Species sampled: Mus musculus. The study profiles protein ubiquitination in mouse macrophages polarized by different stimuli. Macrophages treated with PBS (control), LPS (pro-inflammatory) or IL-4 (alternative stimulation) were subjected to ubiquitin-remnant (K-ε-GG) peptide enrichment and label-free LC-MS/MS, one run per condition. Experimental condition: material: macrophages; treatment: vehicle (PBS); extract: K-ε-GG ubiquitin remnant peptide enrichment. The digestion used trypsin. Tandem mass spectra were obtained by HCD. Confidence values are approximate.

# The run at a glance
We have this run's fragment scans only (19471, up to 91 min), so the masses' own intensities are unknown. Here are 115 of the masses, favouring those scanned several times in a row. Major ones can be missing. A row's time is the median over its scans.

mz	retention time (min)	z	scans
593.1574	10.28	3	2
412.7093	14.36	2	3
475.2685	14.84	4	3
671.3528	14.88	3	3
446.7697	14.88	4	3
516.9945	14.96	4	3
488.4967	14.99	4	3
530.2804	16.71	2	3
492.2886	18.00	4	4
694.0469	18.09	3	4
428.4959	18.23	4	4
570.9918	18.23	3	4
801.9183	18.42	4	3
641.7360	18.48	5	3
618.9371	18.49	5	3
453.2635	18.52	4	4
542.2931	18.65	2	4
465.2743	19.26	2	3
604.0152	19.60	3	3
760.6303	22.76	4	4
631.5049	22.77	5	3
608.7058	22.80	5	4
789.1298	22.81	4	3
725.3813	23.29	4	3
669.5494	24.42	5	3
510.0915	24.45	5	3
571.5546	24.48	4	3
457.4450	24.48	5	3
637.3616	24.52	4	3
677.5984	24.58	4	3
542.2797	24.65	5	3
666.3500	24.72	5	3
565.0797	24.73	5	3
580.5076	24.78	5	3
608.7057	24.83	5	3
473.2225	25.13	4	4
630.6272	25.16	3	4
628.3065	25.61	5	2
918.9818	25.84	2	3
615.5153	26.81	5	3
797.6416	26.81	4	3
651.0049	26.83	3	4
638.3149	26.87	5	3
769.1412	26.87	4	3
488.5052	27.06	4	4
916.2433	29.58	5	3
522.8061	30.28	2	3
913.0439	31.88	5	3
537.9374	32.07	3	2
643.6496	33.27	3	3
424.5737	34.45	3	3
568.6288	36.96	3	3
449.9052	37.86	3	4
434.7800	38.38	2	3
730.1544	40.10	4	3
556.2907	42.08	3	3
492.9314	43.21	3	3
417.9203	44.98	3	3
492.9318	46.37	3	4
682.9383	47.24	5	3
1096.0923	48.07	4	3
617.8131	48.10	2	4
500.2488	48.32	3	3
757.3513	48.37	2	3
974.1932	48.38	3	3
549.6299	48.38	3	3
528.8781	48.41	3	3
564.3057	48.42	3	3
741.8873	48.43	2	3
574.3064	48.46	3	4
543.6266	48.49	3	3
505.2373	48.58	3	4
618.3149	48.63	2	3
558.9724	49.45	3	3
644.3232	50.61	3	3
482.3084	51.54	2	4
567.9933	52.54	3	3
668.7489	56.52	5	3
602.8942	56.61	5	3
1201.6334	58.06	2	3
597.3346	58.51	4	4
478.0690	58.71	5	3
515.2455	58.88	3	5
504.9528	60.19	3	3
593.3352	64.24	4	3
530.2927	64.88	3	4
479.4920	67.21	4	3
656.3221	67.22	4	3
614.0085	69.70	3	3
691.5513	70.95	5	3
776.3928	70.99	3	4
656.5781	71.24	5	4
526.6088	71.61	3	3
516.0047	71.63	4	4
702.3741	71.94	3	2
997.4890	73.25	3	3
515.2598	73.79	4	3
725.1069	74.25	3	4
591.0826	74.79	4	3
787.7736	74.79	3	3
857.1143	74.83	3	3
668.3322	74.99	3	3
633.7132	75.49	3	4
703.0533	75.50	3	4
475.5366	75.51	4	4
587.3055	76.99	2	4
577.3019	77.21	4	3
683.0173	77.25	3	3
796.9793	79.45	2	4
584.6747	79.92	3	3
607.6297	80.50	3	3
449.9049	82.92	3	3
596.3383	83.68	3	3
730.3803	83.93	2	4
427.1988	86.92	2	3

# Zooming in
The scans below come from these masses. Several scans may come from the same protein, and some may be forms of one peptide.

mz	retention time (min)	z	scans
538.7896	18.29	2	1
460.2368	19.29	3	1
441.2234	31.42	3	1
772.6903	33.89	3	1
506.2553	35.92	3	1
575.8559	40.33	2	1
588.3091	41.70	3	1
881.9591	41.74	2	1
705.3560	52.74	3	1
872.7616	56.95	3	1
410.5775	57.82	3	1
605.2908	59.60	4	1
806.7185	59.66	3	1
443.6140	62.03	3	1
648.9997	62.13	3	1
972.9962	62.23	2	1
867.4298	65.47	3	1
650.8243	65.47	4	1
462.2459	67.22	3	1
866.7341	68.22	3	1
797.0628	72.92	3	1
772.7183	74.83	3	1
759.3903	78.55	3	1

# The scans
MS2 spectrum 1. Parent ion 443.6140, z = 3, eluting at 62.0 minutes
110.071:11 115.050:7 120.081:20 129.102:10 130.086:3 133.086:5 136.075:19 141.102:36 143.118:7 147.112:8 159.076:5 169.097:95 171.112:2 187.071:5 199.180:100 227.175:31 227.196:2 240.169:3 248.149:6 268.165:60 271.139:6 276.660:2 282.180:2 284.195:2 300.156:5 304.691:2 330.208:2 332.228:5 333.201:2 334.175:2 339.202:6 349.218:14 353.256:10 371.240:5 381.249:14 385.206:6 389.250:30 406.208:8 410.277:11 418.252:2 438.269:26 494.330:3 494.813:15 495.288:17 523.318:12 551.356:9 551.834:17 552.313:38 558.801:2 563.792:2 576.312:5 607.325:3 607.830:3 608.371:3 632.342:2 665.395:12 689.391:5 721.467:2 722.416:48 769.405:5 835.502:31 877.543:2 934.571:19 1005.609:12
What each peak is: y1-H2O 129.102, y1-NH3 130.086, imm. Y 136.075, PA-CO internal 141.102, AV-CO internal 143.118, y1 147.112, PA internal 169.097, AV internal 171.112, a2 199.180, b2 227.175, PAV internal 268.165, y3++ 276.660, LPA internal 282.180, AVL internal 284.195, y4++ 333.201, GLY internal 334.175, y2-H2O 371.240, LPAV internal 381.249, y2 389.250, YK(gg) internal 406.208, y6++ 418.252, PAVLG internal 438.269, b5 494.330, PAVLGL internal 551.356, y9++ 551.834, y3 552.313, GLYK(gg) internal 576.312, y10++ 608.371, y4 665.395, y5 722.416, y6 835.502, y7 934.571, y8 1005.609
First choice: LLPAVLGLYK(gg)K
ID confidence: 0.99
Other contenders: n/a

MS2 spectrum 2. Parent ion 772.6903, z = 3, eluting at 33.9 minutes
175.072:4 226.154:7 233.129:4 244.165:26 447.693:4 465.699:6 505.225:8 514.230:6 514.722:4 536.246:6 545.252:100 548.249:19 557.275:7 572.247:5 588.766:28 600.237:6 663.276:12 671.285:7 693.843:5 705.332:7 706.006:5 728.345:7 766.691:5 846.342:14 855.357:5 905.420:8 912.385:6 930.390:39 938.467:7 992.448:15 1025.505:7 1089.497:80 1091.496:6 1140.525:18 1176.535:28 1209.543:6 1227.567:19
What each peak is: a2 175.072, y2-H2O 226.154, y2 244.165, b9++ 465.699, b10-H2O++ 505.225, b10++ 514.230, y9-H2O++ 536.246, y9++ 545.252, y5 548.249, a5 572.247, y10++ 588.766, b5 600.237, y6 663.276, b6 671.285, y12++ 693.843, y19+++ 705.332, p-H2O+++ 766.691, b8-H2O 855.357, y7 905.420, b9-H2O 912.385, b9 930.390, y8 992.448, y9 1089.497, b11 1140.525, y10 1176.535, b12-H2O 1209.543, b12 1227.567
First choice: SDPYHATTGPLSPSK(gg)DC(cam)GSPK
ID confidence: 0.99
Other contenders: n/a

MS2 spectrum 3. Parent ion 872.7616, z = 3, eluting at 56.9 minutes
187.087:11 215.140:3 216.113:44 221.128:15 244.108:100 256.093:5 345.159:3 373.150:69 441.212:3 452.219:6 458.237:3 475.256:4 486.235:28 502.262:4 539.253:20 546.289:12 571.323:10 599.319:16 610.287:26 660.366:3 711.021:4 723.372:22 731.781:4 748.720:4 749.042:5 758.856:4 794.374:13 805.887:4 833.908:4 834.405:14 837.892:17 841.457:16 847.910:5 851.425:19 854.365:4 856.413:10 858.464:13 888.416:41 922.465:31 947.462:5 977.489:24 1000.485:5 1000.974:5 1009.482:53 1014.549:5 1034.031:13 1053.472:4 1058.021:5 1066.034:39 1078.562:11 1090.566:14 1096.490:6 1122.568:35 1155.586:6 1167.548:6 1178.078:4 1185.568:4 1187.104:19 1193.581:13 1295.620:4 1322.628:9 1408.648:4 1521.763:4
What each peak is: a2 216.113, b2 244.108, a3 345.159, b3 373.150, y4 452.219, a4 458.237, b4 486.235, y10-H2O++ 502.262, y5 539.253, y6-CH4SO 546.289, a5 571.323, b5 599.319, y6 610.287, y7 723.372, y21+++ 748.720, y15++ 758.856, y16++ 794.374, y17-CH4SO++ 805.887, y8-NH3 834.405, y17++ 837.892, b6 841.457, b15++ 847.910, y8 851.425, y18-CH4SO++ 856.413, y9-CH4SO 858.464, y18++ 888.416, y9 922.465, b17++ 947.462, y19-CH4SO++ 977.489, y19-H2O++ 1000.485, y19-NH3++ 1000.974, y19++ 1009.482, y20-CH4SO++ 1034.031, y20++ 1066.034, y11 1078.562, y21-CH4SO++ 1090.566, y21++ 1122.568, y22-H2O++ 1178.078, y12 1193.581, y13 1322.628
First choice: GWELLK(gg)TSAGHEDGVAQLASSM(ox)AK
ID confidence: 0.99
Other contenders: n/a

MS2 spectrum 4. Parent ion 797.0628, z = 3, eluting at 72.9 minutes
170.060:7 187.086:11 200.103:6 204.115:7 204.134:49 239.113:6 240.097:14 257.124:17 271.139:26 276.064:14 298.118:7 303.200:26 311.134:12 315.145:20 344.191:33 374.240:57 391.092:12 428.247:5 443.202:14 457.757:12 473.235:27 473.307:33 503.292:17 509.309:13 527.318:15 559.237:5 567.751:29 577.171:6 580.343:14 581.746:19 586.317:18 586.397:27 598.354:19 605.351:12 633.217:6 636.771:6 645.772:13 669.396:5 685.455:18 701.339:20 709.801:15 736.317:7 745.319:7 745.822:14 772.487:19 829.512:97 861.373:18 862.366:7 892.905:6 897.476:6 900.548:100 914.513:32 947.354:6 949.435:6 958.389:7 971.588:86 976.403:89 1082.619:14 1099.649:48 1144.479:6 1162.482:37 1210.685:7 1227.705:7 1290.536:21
What each peak is: QA internal 200.103, y2 204.134, QQ internal 257.124, QAA internal 271.139, DC(cam) internal 276.064, y3 303.200, WQ internal 315.145, b2 344.191, y4 374.240, DC(cam)D internal 391.092, WQQ internal 443.202, b3 473.235, y5 473.307, DC(cam)DW internal 577.171, b8++ 581.746, b4 586.317, y6 586.397, y13-H2O++ 605.351, b9-H2O++ 636.771, b9++ 645.772, y7 685.455, b5 701.339, b10++ 709.801, b11-H2O++ 736.317, b11++ 745.319, y8 772.487, y9 829.512, b6 861.373, y10 900.548, b7-H2O 958.389, y11 971.588, b7 976.403, y12-NH3 1082.619, y12 1099.649, b8-H2O 1144.479, b8 1162.482, y13-NH3 1210.685, y13 1227.705, b9 1290.536
First choice: TK(gg)ELDC(cam)DWQQAAGSVLVAVGK
ID confidence: 0.99
Other contenders: n/a

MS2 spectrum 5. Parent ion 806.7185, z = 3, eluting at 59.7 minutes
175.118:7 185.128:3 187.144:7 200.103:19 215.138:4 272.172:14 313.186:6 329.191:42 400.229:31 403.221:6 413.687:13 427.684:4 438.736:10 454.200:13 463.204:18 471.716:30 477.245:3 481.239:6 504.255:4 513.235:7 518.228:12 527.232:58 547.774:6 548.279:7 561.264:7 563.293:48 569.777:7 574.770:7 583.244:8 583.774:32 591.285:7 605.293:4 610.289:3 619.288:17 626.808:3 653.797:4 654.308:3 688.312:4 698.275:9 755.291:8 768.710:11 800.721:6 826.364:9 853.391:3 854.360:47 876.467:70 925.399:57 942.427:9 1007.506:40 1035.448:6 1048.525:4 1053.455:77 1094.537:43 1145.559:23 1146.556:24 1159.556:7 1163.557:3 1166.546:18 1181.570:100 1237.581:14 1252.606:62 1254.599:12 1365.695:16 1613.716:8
What each peak is: y1 175.118, LA internal 185.128, AQ internal 200.103, y2 272.172, AQL internal 313.186, y3 329.191, y4 400.229, y6++ 403.221, b9++ 427.684, y7++ 438.736, b5 454.200, b10++ 463.204, AK(gg)Y internal 477.245, y8++ 504.255, b11-H2O++ 518.228, b11++ 527.232, y9++ 547.774, AK(gg)YA internal 548.279, y5 563.293, b12-H2O++ 574.770, b6 583.244, b12++ 583.774, y10++ 591.285, b13-H2O++ 610.289, b13++ 619.288, y11++ 626.808, b14-H2O++ 653.797, b7 698.275, b8 755.291, p-H2O+++ 800.721, a9 826.364, b9 854.360, y7 876.467, b10 925.399, y8 1007.506, b11-H2O 1035.448, b11 1053.455, y9 1094.537, y10-H2O 1163.557, b12 1166.546, y10 1181.570, b13 1237.581, y11 1252.606, y12 1365.695, b17 1613.716
First choice: TSAGHEDGVAQLASSMAK(gg)YAGPR
ID confidence: 0.99
Other contenders: n/a

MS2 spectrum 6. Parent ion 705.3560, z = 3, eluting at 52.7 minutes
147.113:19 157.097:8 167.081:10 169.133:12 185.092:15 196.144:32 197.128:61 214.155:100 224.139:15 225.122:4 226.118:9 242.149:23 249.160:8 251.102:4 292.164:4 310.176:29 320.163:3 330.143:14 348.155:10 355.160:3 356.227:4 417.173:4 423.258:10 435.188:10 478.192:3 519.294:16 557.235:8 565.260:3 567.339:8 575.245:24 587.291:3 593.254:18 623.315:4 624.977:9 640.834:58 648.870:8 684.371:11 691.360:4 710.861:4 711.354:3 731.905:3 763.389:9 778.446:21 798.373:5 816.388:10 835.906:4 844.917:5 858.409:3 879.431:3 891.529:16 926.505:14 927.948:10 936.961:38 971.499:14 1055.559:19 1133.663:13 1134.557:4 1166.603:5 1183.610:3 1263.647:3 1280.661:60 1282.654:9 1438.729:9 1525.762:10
What each peak is: y1 147.113, PS-CO internal 157.097, PS-H2O internal 167.081, PS internal 185.092, a2 214.155, b2-H2O 224.139, b2-NH3 225.122, PQ internal 226.118, b2 242.149, SY internal 251.102, y2-H2O 292.164, y2 310.176, PSY-H2O internal 330.143, PSY internal 348.155, PQE internal 355.160, y3 423.258, PSYS internal 435.188, PSYSGT internal 593.254, y15+++ 624.977, y9++ 640.834, y5 684.371, y10++ 691.360, y11-H2O++ 710.861, y11-NH3++ 711.354, y12++ 763.389, b8-H2O 816.388, y13-H2O++ 835.906, y13++ 844.917, PQEK(gg)NF internal 858.409, y14-H2O++ 879.431, y6 926.505, y15-H2O++ 927.948, y15++ 936.961, y7 1055.559, y8 1183.610, y9-NH3 1263.647, y9 1280.661, y11 1438.729, y12 1525.762
First choice: QLPSYSGTPQEK(gg)NFLYK
ID confidence: 0.99
Other contenders: n/a

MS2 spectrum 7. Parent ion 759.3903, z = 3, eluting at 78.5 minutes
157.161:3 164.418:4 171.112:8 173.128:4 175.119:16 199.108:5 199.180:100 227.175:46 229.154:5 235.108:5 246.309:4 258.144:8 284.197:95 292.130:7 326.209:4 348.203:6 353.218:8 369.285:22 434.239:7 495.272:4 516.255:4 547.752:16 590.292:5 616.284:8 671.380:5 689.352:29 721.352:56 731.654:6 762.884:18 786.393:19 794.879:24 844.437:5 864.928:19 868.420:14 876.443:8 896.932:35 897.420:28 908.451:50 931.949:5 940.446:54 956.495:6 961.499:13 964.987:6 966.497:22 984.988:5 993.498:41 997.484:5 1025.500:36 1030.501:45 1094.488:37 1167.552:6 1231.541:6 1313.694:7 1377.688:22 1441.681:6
What each peak is: LG internal 171.112, y1 175.119, a2 199.180, b2 227.175, GLS internal 258.144, b3 284.197, SGF internal 292.130, PLH internal 348.203, FPLH internal 495.272, y9++ 547.752, y5 590.292, y10++ 616.284, y12-CH4SO++ 689.352, y12++ 721.352, y13-CH4SO++ 762.884, y13++ 794.879, y15-CH4SO++ 864.928, y14++ 868.420, y15++ 896.932, y16-CH4SO++ 908.451, y16++ 940.446, y18-CH4SO++ 993.498, y18++ 1025.500, y9-CH4SO 1030.501, y9 1094.488, y10-CH4SO 1167.552, y10 1231.541, y12-CH4SO 1377.688, y12 1441.681
First choice: LLGLSGFFPLHPM(ox)M(ox)ITNAER
ID confidence: 0.99
Other contenders: n/a

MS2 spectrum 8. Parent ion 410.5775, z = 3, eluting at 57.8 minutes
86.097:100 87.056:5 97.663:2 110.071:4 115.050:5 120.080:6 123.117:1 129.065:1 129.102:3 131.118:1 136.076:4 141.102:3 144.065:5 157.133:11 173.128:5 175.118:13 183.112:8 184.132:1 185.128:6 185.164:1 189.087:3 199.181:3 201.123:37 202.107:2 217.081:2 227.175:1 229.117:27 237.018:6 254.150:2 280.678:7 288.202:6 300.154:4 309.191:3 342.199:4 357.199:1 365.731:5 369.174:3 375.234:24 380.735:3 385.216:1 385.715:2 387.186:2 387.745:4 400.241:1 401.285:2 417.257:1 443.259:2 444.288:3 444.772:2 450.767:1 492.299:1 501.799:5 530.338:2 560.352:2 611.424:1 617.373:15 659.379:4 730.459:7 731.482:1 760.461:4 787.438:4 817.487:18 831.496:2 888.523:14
What each peak is: imm. L/I 86.097, LA-CO internal 157.133, y1 175.118, LA internal 185.128, a2 201.123, b2 229.117, y2 288.202, DLA internal 300.154, y4++ 309.191, b3 342.199, y5++ 365.731, y3 375.234, DLAS internal 387.186, y6-H2O++ 400.241, SLK(gg) internal 443.259, y8-H2O++ 492.299, y4 617.373, y5 730.459, y6 817.487, y7 888.523
First choice: LDLASLK(gg)SIR
ID confidence: 0.99
Other contenders: n/a

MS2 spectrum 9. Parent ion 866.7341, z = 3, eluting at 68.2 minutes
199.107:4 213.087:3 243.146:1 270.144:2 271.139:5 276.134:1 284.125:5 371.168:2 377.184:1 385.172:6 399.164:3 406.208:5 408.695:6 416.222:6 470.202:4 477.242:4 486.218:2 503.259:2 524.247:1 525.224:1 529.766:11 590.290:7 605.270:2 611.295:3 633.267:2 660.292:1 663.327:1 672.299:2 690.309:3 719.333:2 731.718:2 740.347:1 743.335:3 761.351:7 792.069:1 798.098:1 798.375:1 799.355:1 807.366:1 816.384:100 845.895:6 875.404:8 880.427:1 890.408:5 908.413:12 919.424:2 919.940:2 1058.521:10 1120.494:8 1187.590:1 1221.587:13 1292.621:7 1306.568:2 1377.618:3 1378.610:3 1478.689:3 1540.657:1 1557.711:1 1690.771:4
What each peak is: b2 199.107, PD internal 213.087, b3 270.144, GFA internal 276.134, PAD internal 284.125, TGFA internal 377.184, b4 385.172, PDW internal 399.164, YK(gg) internal 406.208, y8++ 408.695, y4 416.222, PDWA internal 470.202, AYK(gg) internal 477.242, b5 486.218, y5 503.259, b6-H2O 525.224, y9++ 529.766, y6 590.290, y10++ 611.295, PDWAY internal 633.267, WAYK(gg) internal 663.327, b7-H2O 672.299, b7 690.309, y7 719.333, b8-H2O 743.335, b8 761.351, y8-H2O 798.375, y8-NH3 799.355, y8 816.384, y14++ 845.895, PDWAYK(gg) internal 875.404, b9-H2O 890.408, b9 908.413, y15++ 919.424, y9 1058.521, b11 1120.494, y10 1221.587, y11 1292.621, b12 1306.568, b13 1377.618, b13 isotope 1378.610, y12 1478.689, b14 1540.657, y14 1690.771
First choice: TPADTGFAFPDWAYK(gg)PESSPGSR
ID confidence: 0.99
Other contenders: n/a

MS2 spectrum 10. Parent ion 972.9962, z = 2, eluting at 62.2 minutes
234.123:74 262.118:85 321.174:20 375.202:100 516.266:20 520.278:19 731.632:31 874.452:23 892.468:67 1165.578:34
What each peak is: a2 234.123, b2 262.118, y3 321.174, b3 375.202, y6 520.278, y10-H2O 874.452, y10 892.468, y12 1165.578
First choice: NFLYK(gg)C(cam)IGTTLGAASSK
ID confidence: 0.90
Other contenders: n/a

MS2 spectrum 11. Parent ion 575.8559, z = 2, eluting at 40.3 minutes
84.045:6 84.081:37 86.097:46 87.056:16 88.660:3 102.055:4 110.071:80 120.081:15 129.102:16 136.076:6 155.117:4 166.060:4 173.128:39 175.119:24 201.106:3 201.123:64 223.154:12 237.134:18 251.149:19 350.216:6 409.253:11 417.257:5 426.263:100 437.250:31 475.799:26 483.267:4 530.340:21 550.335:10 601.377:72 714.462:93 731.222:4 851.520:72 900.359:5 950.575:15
What each peak is: imm. L/I 86.097, imm. H 110.071, a2 173.128, y1 175.119, b2 201.123, HL-CO internal 223.154, VH internal 237.134, HL internal 251.149, LVH internal 350.216, a4 409.253, y2 417.257, y6++ 426.263, b4 437.250, y7++ 475.799, y3 530.340, b5 550.335, y4 601.377, y5 714.462, y6 851.520
First choice: SLVHLALK(gg)R
ID confidence: 0.99
Other contenders: n/a

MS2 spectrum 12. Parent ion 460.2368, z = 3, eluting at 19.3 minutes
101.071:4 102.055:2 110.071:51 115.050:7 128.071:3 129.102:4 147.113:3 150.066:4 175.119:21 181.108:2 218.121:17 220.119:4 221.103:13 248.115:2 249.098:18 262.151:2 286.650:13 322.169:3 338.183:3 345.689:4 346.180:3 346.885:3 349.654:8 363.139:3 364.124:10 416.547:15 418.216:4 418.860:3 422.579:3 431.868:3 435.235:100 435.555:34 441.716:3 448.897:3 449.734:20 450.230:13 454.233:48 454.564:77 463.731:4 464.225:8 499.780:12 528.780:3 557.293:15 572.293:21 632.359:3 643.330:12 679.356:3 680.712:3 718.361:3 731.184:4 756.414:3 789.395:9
What each peak is: a1 101.071, imm. H 110.071, y1 175.119, y3++ 218.121, b2-H2O 248.115, b2-NH3 249.098, y4++ 286.650, y5++ 322.169, y2 338.183, b3-H2O 363.139, b3-NH3 364.124, y3 435.235, p-H2O+++ 454.233, p-NH3+++ 454.564, b7-H2O++ 463.731, b7-NH3++ 464.225, y7++ 499.780, y8++ 557.293, y4 572.293, y5 643.330, b5-H2O 718.361, y6 756.414, b6-H2O 789.395
First choice: QHDK(gg)LAHPYR
ID confidence: 0.99
Other contenders: n/a

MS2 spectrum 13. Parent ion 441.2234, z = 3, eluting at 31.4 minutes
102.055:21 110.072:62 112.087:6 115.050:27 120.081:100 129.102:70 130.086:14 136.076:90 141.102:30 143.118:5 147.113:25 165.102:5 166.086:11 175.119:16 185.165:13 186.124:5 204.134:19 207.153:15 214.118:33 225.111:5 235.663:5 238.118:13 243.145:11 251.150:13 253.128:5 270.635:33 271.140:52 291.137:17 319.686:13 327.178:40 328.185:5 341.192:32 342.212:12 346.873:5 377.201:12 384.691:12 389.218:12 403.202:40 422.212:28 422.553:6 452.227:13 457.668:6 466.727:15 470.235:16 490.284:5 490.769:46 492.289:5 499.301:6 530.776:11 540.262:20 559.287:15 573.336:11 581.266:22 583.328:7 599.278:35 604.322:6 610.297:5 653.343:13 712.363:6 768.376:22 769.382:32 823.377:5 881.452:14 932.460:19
What each peak is: imm. E 102.055, imm. H 110.072, imm. F 120.081, y1-H2O 129.102, y1-NH3 130.086, imm. Y 136.076, y1 147.113, y2-H2O 186.124, y2 204.134, y5-H2O++ 291.137, y3 341.192, y4-H2O 452.227, y8++ 466.727, y4 470.235, y5-H2O 581.266, y5 599.278, b4 610.297, y6 712.363, y7 769.382
First choice: FK(gg)YGIEEHGK
ID confidence: 0.98
Other contenders: n/a

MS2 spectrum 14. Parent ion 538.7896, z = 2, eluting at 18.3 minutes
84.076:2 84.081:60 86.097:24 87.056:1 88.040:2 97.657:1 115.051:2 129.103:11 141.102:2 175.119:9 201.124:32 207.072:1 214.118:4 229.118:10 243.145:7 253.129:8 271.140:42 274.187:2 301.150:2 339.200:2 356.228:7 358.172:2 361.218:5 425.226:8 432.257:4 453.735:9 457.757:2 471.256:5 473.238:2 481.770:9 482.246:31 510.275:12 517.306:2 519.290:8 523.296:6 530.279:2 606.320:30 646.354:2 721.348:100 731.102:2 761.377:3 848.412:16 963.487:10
What each peak is: imm. L/I 86.097, imm. D 88.040, y1 175.119, y2 274.187, b2-NH3 339.200, b2 356.228, K(gg)D internal 358.172, y3 361.218, y4 432.257, b3 471.256, y8-H2O++ 473.238, y8++ 482.246, y5 519.290, p-NH3++ 530.279, y6 606.320, y7 721.348, y8 963.487
First choice: LK(gg)DSSASVR
ID confidence: 0.99
Other contenders: n/a

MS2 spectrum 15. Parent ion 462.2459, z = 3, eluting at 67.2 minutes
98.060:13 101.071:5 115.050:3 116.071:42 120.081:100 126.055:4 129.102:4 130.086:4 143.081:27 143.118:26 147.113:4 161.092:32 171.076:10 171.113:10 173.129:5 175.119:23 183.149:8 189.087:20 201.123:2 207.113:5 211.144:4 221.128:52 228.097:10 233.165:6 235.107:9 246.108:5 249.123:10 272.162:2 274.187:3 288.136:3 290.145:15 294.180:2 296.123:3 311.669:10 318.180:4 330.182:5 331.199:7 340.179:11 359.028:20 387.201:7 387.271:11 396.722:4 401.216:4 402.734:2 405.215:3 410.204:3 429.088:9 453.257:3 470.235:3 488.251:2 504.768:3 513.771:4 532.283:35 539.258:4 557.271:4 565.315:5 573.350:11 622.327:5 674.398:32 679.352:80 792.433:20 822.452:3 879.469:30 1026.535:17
What each peak is: imm. F 120.081, GI-CO internal 143.118, a2 161.092, b2-H2O 171.076, GI internal 171.113, SI-CO internal 173.129, y1 175.119, b2 189.087, SI internal 201.123, FS-CO internal 207.113, b3-H2O 228.097, FS internal 235.107, b3 246.108, TGI internal 272.162, y2 290.145, GIF internal 318.180, y4++ 340.179, y5++ 396.722, GIFS internal 405.215, b5-H2O 488.251, y7-H2O++ 504.768, y7++ 513.771, y3 532.283, y4 679.352, y5 792.433, y6 879.469, y7 1026.535
First choice: STGIFSIFK(gg)DR
ID confidence: 0.99
Other contenders: n/a

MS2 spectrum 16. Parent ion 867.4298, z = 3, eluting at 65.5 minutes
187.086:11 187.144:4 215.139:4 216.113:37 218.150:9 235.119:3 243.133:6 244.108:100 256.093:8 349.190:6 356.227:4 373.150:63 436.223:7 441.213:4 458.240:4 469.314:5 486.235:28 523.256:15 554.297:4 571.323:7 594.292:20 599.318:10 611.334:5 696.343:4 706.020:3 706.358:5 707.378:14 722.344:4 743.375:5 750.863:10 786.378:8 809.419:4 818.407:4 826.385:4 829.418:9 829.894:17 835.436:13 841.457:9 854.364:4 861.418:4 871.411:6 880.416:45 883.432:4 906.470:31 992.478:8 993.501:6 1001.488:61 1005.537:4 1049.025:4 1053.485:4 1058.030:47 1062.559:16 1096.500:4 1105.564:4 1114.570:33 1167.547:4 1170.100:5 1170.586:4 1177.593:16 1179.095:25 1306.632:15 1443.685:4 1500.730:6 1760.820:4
Relative to scan 3, the neutral mass is about 16.00 Da lighter. The peaks in common include scan 3's b2, b3, b4, b5 and b6. Moved by the same mass: that scan's y4 to 436.223, y5 to 523.256, y6 to 594.292, y7 to 707.378, y8 to 835.436.
What each peak is: EL-CO internal 215.139, a2 216.113, y2 218.150, EL internal 243.133, b2 244.108, y3 349.190, LK(gg) internal 356.227, b3 373.150, y4 436.223, a4 458.240, LLK(gg) internal 469.314, b4 486.235, y5 523.256, a5 571.323, y6 594.292, b5 599.318, y7 707.378, y14++ 722.344, y15++ 750.863, y16++ 786.378, y8-NH3 818.407, y17++ 829.894, y8 835.436, b6 841.457, y18-H2O++ 871.411, y18++ 880.416, b16++ 883.432, y9 906.470, y19-H2O++ 992.478, y19++ 1001.488, y10 1005.537, y20-H2O++ 1049.025, y20++ 1058.030, y11 1062.559, y21-H2O++ 1105.564, y21++ 1114.570, y22-NH3++ 1170.586, y12 1177.593, y22++ 1179.095, y13 1306.632, y14 1443.685
First choice: GWELLK(gg)TSAGHEDGVAQLASSMAK
ID confidence: 0.99
Other contenders: n/a

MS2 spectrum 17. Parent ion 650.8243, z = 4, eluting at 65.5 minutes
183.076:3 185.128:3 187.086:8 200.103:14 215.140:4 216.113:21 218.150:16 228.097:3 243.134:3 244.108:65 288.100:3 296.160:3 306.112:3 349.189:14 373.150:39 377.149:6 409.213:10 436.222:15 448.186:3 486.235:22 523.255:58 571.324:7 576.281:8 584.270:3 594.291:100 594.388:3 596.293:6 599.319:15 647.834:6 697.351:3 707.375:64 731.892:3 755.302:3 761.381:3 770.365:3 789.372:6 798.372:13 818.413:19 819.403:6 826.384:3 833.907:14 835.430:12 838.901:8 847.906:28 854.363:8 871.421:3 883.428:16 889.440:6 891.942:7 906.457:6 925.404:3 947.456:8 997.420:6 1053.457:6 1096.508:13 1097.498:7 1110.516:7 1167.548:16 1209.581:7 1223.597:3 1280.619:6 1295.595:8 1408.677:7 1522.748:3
Same neutral mass as scan 16, at another charge and at about the same time. Recurring here: that scan's b16++, y2, y3, y4, y5, y6, y7 and y8.
What each peak is: LA internal 185.128, AQ internal 200.103, EL-CO internal 215.140, a2 216.113, y2 218.150, EL internal 243.134, b2 244.108, SSM-H2O internal 288.100, SSM internal 306.112, y3 349.189, b3 373.150, ASSM internal 377.149, y8-H2O++ 409.213, y4 436.222, b4 486.235, y5 523.255, a5 571.324, y6-H2O 576.281, y6 594.291, b5 599.319, b11++ 647.834, y7 707.375, b14-H2O++ 789.372, b14++ 798.372, y8-NH3 818.413, y8 835.430, b15-H2O++ 838.901, b15++ 847.906, b16++ 883.428, y9-NH3 889.440, b17++ 947.456
First choice: GWELLK(gg)TSAGHEDGVAQLASSMAK
ID confidence: 0.99
Other contenders: n/a

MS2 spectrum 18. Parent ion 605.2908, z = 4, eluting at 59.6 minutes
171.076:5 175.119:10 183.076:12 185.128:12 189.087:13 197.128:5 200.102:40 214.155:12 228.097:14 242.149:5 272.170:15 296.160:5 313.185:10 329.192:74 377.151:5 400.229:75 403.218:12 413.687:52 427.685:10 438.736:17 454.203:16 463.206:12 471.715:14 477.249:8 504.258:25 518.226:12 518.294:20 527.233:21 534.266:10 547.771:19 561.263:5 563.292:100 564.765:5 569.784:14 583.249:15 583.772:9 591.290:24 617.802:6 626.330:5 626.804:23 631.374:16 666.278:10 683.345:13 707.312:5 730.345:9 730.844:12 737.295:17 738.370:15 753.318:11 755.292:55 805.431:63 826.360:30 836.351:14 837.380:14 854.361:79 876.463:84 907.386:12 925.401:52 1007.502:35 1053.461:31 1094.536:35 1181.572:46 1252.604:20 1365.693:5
Same neutral mass as scan 5, in a different charge state and at about the same time. The peaks in common include that scan's y8++, y9, y9++, y10, y10++, y11, y11++ and y12.
What each peak is: b2-H2O 171.076, y1 175.119, LA internal 185.128, b2 189.087, AQ internal 200.102, QL-CO internal 214.155, QL internal 242.149, y2 272.170, AQL internal 313.185, y3 329.192, y4 400.229, y6++ 403.218, b9++ 427.685, y7++ 438.736, b5 454.203, b10++ 463.206, y8++ 504.258, b11-H2O++ 518.226, b11++ 527.233, K(gg)YAG internal 534.266, y9++ 547.771, y5 563.292, b6 583.249, b12++ 583.772, y10++ 591.290, y11-H2O++ 617.802, y11++ 626.804, y12++ 683.345, y13-H2O++ 738.370, b8 755.292, y6 805.431, b9-H2O 836.351, b9 854.361, y7 876.463, b10-H2O 907.386, b10 925.401, y8 1007.502, b11 1053.461, y9 1094.536, y10 1181.572, y11 1252.604, y12 1365.693
First choice: TSAGHEDGVAQLASSMAK(gg)YAGPR
ID confidence: 0.99
Other contenders: n/a

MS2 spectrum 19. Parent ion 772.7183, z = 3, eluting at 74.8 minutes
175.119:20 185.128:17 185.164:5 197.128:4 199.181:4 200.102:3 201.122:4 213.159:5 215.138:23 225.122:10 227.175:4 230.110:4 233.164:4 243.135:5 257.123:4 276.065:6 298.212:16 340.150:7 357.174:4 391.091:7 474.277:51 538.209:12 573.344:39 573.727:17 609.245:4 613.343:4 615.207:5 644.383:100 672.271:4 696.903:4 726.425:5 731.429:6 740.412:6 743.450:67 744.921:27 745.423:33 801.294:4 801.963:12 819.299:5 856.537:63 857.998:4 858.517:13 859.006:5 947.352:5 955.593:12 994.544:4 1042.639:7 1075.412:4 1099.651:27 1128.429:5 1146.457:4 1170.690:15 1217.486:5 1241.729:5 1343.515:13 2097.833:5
What each peak is: y1 175.119, VL-CO internal 185.164, QA internal 200.102, VL internal 213.159, a2 215.138, b2-H2O 225.122, b2 243.135, QQ internal 257.123, DC(cam) internal 276.065, b3-H2O 340.150, DC(cam)D internal 391.091, y3 474.277, y4 573.344, b5-H2O 615.207, y5 644.383, y6-NH3 726.425, y14-H2O++ 740.412, y6 743.450, b6-H2O 801.294, b6 819.299, y7 856.537, b7 947.352, y8 955.593, y9 1042.639, b8 1075.412, y10 1099.651, b9-H2O 1128.429, b9 1146.457, y11 1170.690, b10 1217.486, y12 1241.729, b12-H2O 1343.515
First choice: ELDC(cam)DWQQAAGSVLVAVGK(gg)R
ID confidence: 0.99
Other contenders: n/a

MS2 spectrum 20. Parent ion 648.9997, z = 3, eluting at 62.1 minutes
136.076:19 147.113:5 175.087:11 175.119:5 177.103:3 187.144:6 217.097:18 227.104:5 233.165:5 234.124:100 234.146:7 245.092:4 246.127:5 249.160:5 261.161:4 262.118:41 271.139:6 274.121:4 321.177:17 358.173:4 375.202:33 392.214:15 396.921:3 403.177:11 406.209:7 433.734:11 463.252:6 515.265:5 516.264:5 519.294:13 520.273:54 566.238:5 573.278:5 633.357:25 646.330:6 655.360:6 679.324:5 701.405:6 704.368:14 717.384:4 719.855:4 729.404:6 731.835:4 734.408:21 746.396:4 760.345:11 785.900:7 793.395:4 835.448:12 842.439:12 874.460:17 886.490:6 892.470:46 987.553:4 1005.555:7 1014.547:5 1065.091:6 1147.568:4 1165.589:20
Same neutral mass as scan 10, at another charge and at about the same time. The peaks in common include scan 10's b2, b3, y3, y6, y10 and y12.
What each peak is: imm. Y 136.076, y1 147.113, FL-CO internal 233.165, a2 234.124, y2 234.146, b2-NH3 245.092, C(cam)I-CO internal 246.127, FL internal 261.161, b2 262.118, C(cam)I internal 274.121, y3 321.177, b3-NH3 358.173, b3 375.202, y4 392.214, K(gg)C(cam) internal 403.177, YK(gg) internal 406.209, y5 463.252, LYK(gg) internal 519.294, y6 520.273, YK(gg)C(cam) internal 566.238, K(gg)C(cam)IG internal 573.278, y7 633.357, LYK(gg)C(cam) internal 679.324, y13++ 704.368, y8-NH3 717.384, y8 734.408, y14++ 785.900, y9 835.448, y15++ 842.439, y10-H2O 874.460, y10 892.470, y11-H2O 987.553, y11 1005.555, y12-H2O 1147.568, y12 1165.589
First choice: NFLYK(gg)C(cam)IGTTLGAASSK
ID confidence: 0.99
Other contenders: n/a

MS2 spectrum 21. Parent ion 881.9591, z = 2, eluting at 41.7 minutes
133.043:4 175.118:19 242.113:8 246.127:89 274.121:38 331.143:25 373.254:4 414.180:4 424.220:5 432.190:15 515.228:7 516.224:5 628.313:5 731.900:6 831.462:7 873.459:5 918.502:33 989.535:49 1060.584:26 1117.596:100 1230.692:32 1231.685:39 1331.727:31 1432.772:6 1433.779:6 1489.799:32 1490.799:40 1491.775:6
What each peak is: a1 133.043, y1 175.118, a2 246.127, b2 274.121, b3 331.143, y3 373.254, b4-H2O 414.180, b4 432.190, b5-H2O 515.228, b6-H2O 628.313, y6 831.462, p-NH3++ 873.459, y7 918.502, y8 989.535, y9 1060.584, y10 1117.596, y11 1230.692, y11 isotope 1231.685, y12 1331.727, y13 1432.772, y13 isotope 1433.779, y14 1489.799, y14 isotope 1490.799
First choice: C(cam)IGTTLGAASSK(gg)EVVR
ID confidence: 0.99
Other contenders: n/a

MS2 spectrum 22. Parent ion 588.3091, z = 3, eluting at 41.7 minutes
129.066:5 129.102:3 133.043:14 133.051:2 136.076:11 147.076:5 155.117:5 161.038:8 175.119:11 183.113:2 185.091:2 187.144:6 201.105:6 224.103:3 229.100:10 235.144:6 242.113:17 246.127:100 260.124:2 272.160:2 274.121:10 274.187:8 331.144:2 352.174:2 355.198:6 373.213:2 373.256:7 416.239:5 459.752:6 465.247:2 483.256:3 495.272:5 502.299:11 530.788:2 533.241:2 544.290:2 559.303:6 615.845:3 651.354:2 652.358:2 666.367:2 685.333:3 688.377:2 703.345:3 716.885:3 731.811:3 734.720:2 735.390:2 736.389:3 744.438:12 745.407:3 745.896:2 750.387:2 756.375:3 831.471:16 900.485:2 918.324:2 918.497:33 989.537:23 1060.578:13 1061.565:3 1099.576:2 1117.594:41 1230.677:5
The same neutral mass as scan 21, at another charge and at about the same time. The peaks in common include scan 21's y1, y3, y6, y7, y8, y9, y10 and y11.
What each peak is: GA internal 129.066, a1 133.043, y1 175.119, GTT-H2O internal 242.113, a2 246.127, GTT internal 260.124, IGT internal 272.160, b2 274.121, y2 274.187, b3 331.144, y3 373.256, y6++ 416.239, y7++ 459.752, y8++ 495.272, y4 502.299, y9++ 530.788, b5 533.241, y10++ 559.303, y11++ 615.845, y12++ 666.367, b7-H2O 685.333, b7 703.345, y13++ 716.885, y14-H2O++ 736.389, y5 744.438, y14++ 745.407, b8-H2O 756.375, y6 831.471, y7-H2O 900.485, y7 918.497, y8 989.537, y9 1060.578, y10-H2O 1099.576, y10 1117.594, y11 1230.677
First choice: C(cam)IGTTLGAASSK(gg)EVVR
ID confidence: 0.99
Other contenders: n/a

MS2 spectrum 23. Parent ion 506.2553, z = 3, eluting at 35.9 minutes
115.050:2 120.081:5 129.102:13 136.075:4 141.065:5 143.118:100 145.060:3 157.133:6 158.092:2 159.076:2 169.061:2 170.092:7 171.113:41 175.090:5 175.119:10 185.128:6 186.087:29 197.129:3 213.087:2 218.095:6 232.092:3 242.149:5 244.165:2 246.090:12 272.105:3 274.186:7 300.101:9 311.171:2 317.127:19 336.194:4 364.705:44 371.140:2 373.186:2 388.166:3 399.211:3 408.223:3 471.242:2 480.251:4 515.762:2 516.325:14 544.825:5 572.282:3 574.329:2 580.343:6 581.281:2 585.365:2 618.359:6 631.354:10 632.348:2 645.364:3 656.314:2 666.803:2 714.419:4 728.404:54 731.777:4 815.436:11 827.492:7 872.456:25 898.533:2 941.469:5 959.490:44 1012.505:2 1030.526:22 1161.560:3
What each peak is: AS-H2O internal 141.065, a2 143.118, SG internal 145.060, LA-CO internal 157.133, y1-NH3 158.092, AS internal 159.076, b2 171.113, y1 175.119, LA internal 185.128, AN internal 186.087, PD internal 213.087, NM-CO internal 218.095, SGS internal 232.092, b3 242.149, NM internal 246.090, y2 274.186, ANM internal 317.127, y5++ 364.705, ANMA internal 388.166, y6-H2O++ 399.211, y6++ 408.223, y8-H2O++ 471.242, y8++ 480.251, y9++ 515.762, y3 516.325, y10-H2O++ 572.282, y10++ 581.281, y4 631.354, y5 728.404, y6 815.436, y7 872.456, y8-H2O 941.469, y8 959.490, y9-H2O 1012.505, y9 1030.526, y10 1161.560
First choice: GLANMASGSPDK(gg)VR
ID confidence: 0.99
Other contenders: n/a

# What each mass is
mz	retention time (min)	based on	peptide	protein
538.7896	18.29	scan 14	LK(gg)DSSASVR	Mroh1
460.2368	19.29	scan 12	QHDK(gg)LAHPYR	Mroh1
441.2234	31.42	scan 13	FK(gg)YGIEEHGK	Gja1
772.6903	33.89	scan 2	SDPYHATTGPLSPSK(gg)DC(cam)GSPK	Gja1
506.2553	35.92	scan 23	GLANMASGSPDK(gg)VR	Mroh1
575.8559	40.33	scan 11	SLVHLALK(gg)R	Mroh1
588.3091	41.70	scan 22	C(cam)IGTTLGAASSK(gg)EVVR	Mroh1
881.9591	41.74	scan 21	C(cam)IGTTLGAASSK(gg)EVVR	Mroh1
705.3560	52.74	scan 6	QLPSYSGTPQEK(gg)NFLYK	Mroh1
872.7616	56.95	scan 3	GWELLK(gg)TSAGHEDGVAQLASSM(ox)AK	Mroh1
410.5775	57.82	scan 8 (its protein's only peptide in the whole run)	LDLASLK(gg)SIR	Rdh13 (rests on one peptide)
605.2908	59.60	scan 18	TSAGHEDGVAQLASSMAK(gg)YAGPR	Mroh1
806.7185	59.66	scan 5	TSAGHEDGVAQLASSMAK(gg)YAGPR	Mroh1
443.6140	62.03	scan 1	LLPAVLGLYK(gg)K	Mroh1
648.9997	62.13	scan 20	NFLYK(gg)C(cam)IGTTLGAASSK	Mroh1
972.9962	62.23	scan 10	NFLYK(gg)C(cam)IGTTLGAASSK	Mroh1
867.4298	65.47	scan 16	GWELLK(gg)TSAGHEDGVAQLASSMAK	Mroh1
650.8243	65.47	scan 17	GWELLK(gg)TSAGHEDGVAQLASSMAK	Mroh1
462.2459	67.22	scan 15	STGIFSIFK(gg)DR	Mroh1
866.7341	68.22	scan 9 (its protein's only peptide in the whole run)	TPADTGFAFPDWAYK(gg)PESSPGSR	Erf (rests on one peptide)
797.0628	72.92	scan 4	TK(gg)ELDC(cam)DWQQAAGSVLVAVGK	Mroh1
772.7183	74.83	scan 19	ELDC(cam)DWQQAAGSVLVAVGK(gg)R	Mroh1
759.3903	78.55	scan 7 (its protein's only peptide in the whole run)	LLGLSGFFPLHPM(ox)M(ox)ITNAER	Mrps16 (rests on one peptide)

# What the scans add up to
- Scans 1, 3, 4, 5, 6, 10, 11, 12, 14, 15, 16, 17, 18, 19, 20, 21, 22 and 23: 13 peptides of Maestro heat-like repeat-containing protein family member 1 (Mroh1, E0CZ22). These scans cover residues 53-62, 99-120, 266-276, 506-514, 633-665, 717-727, 1290-1318, 1371-1379 and 1385-1398 of its 1640 residues.
- Scans 2 and 13: 2 peptides of Gap junction alpha-1 protein (Gja1, P23242). These scans cover residues 135-144 and 244-264 of its 382 residues.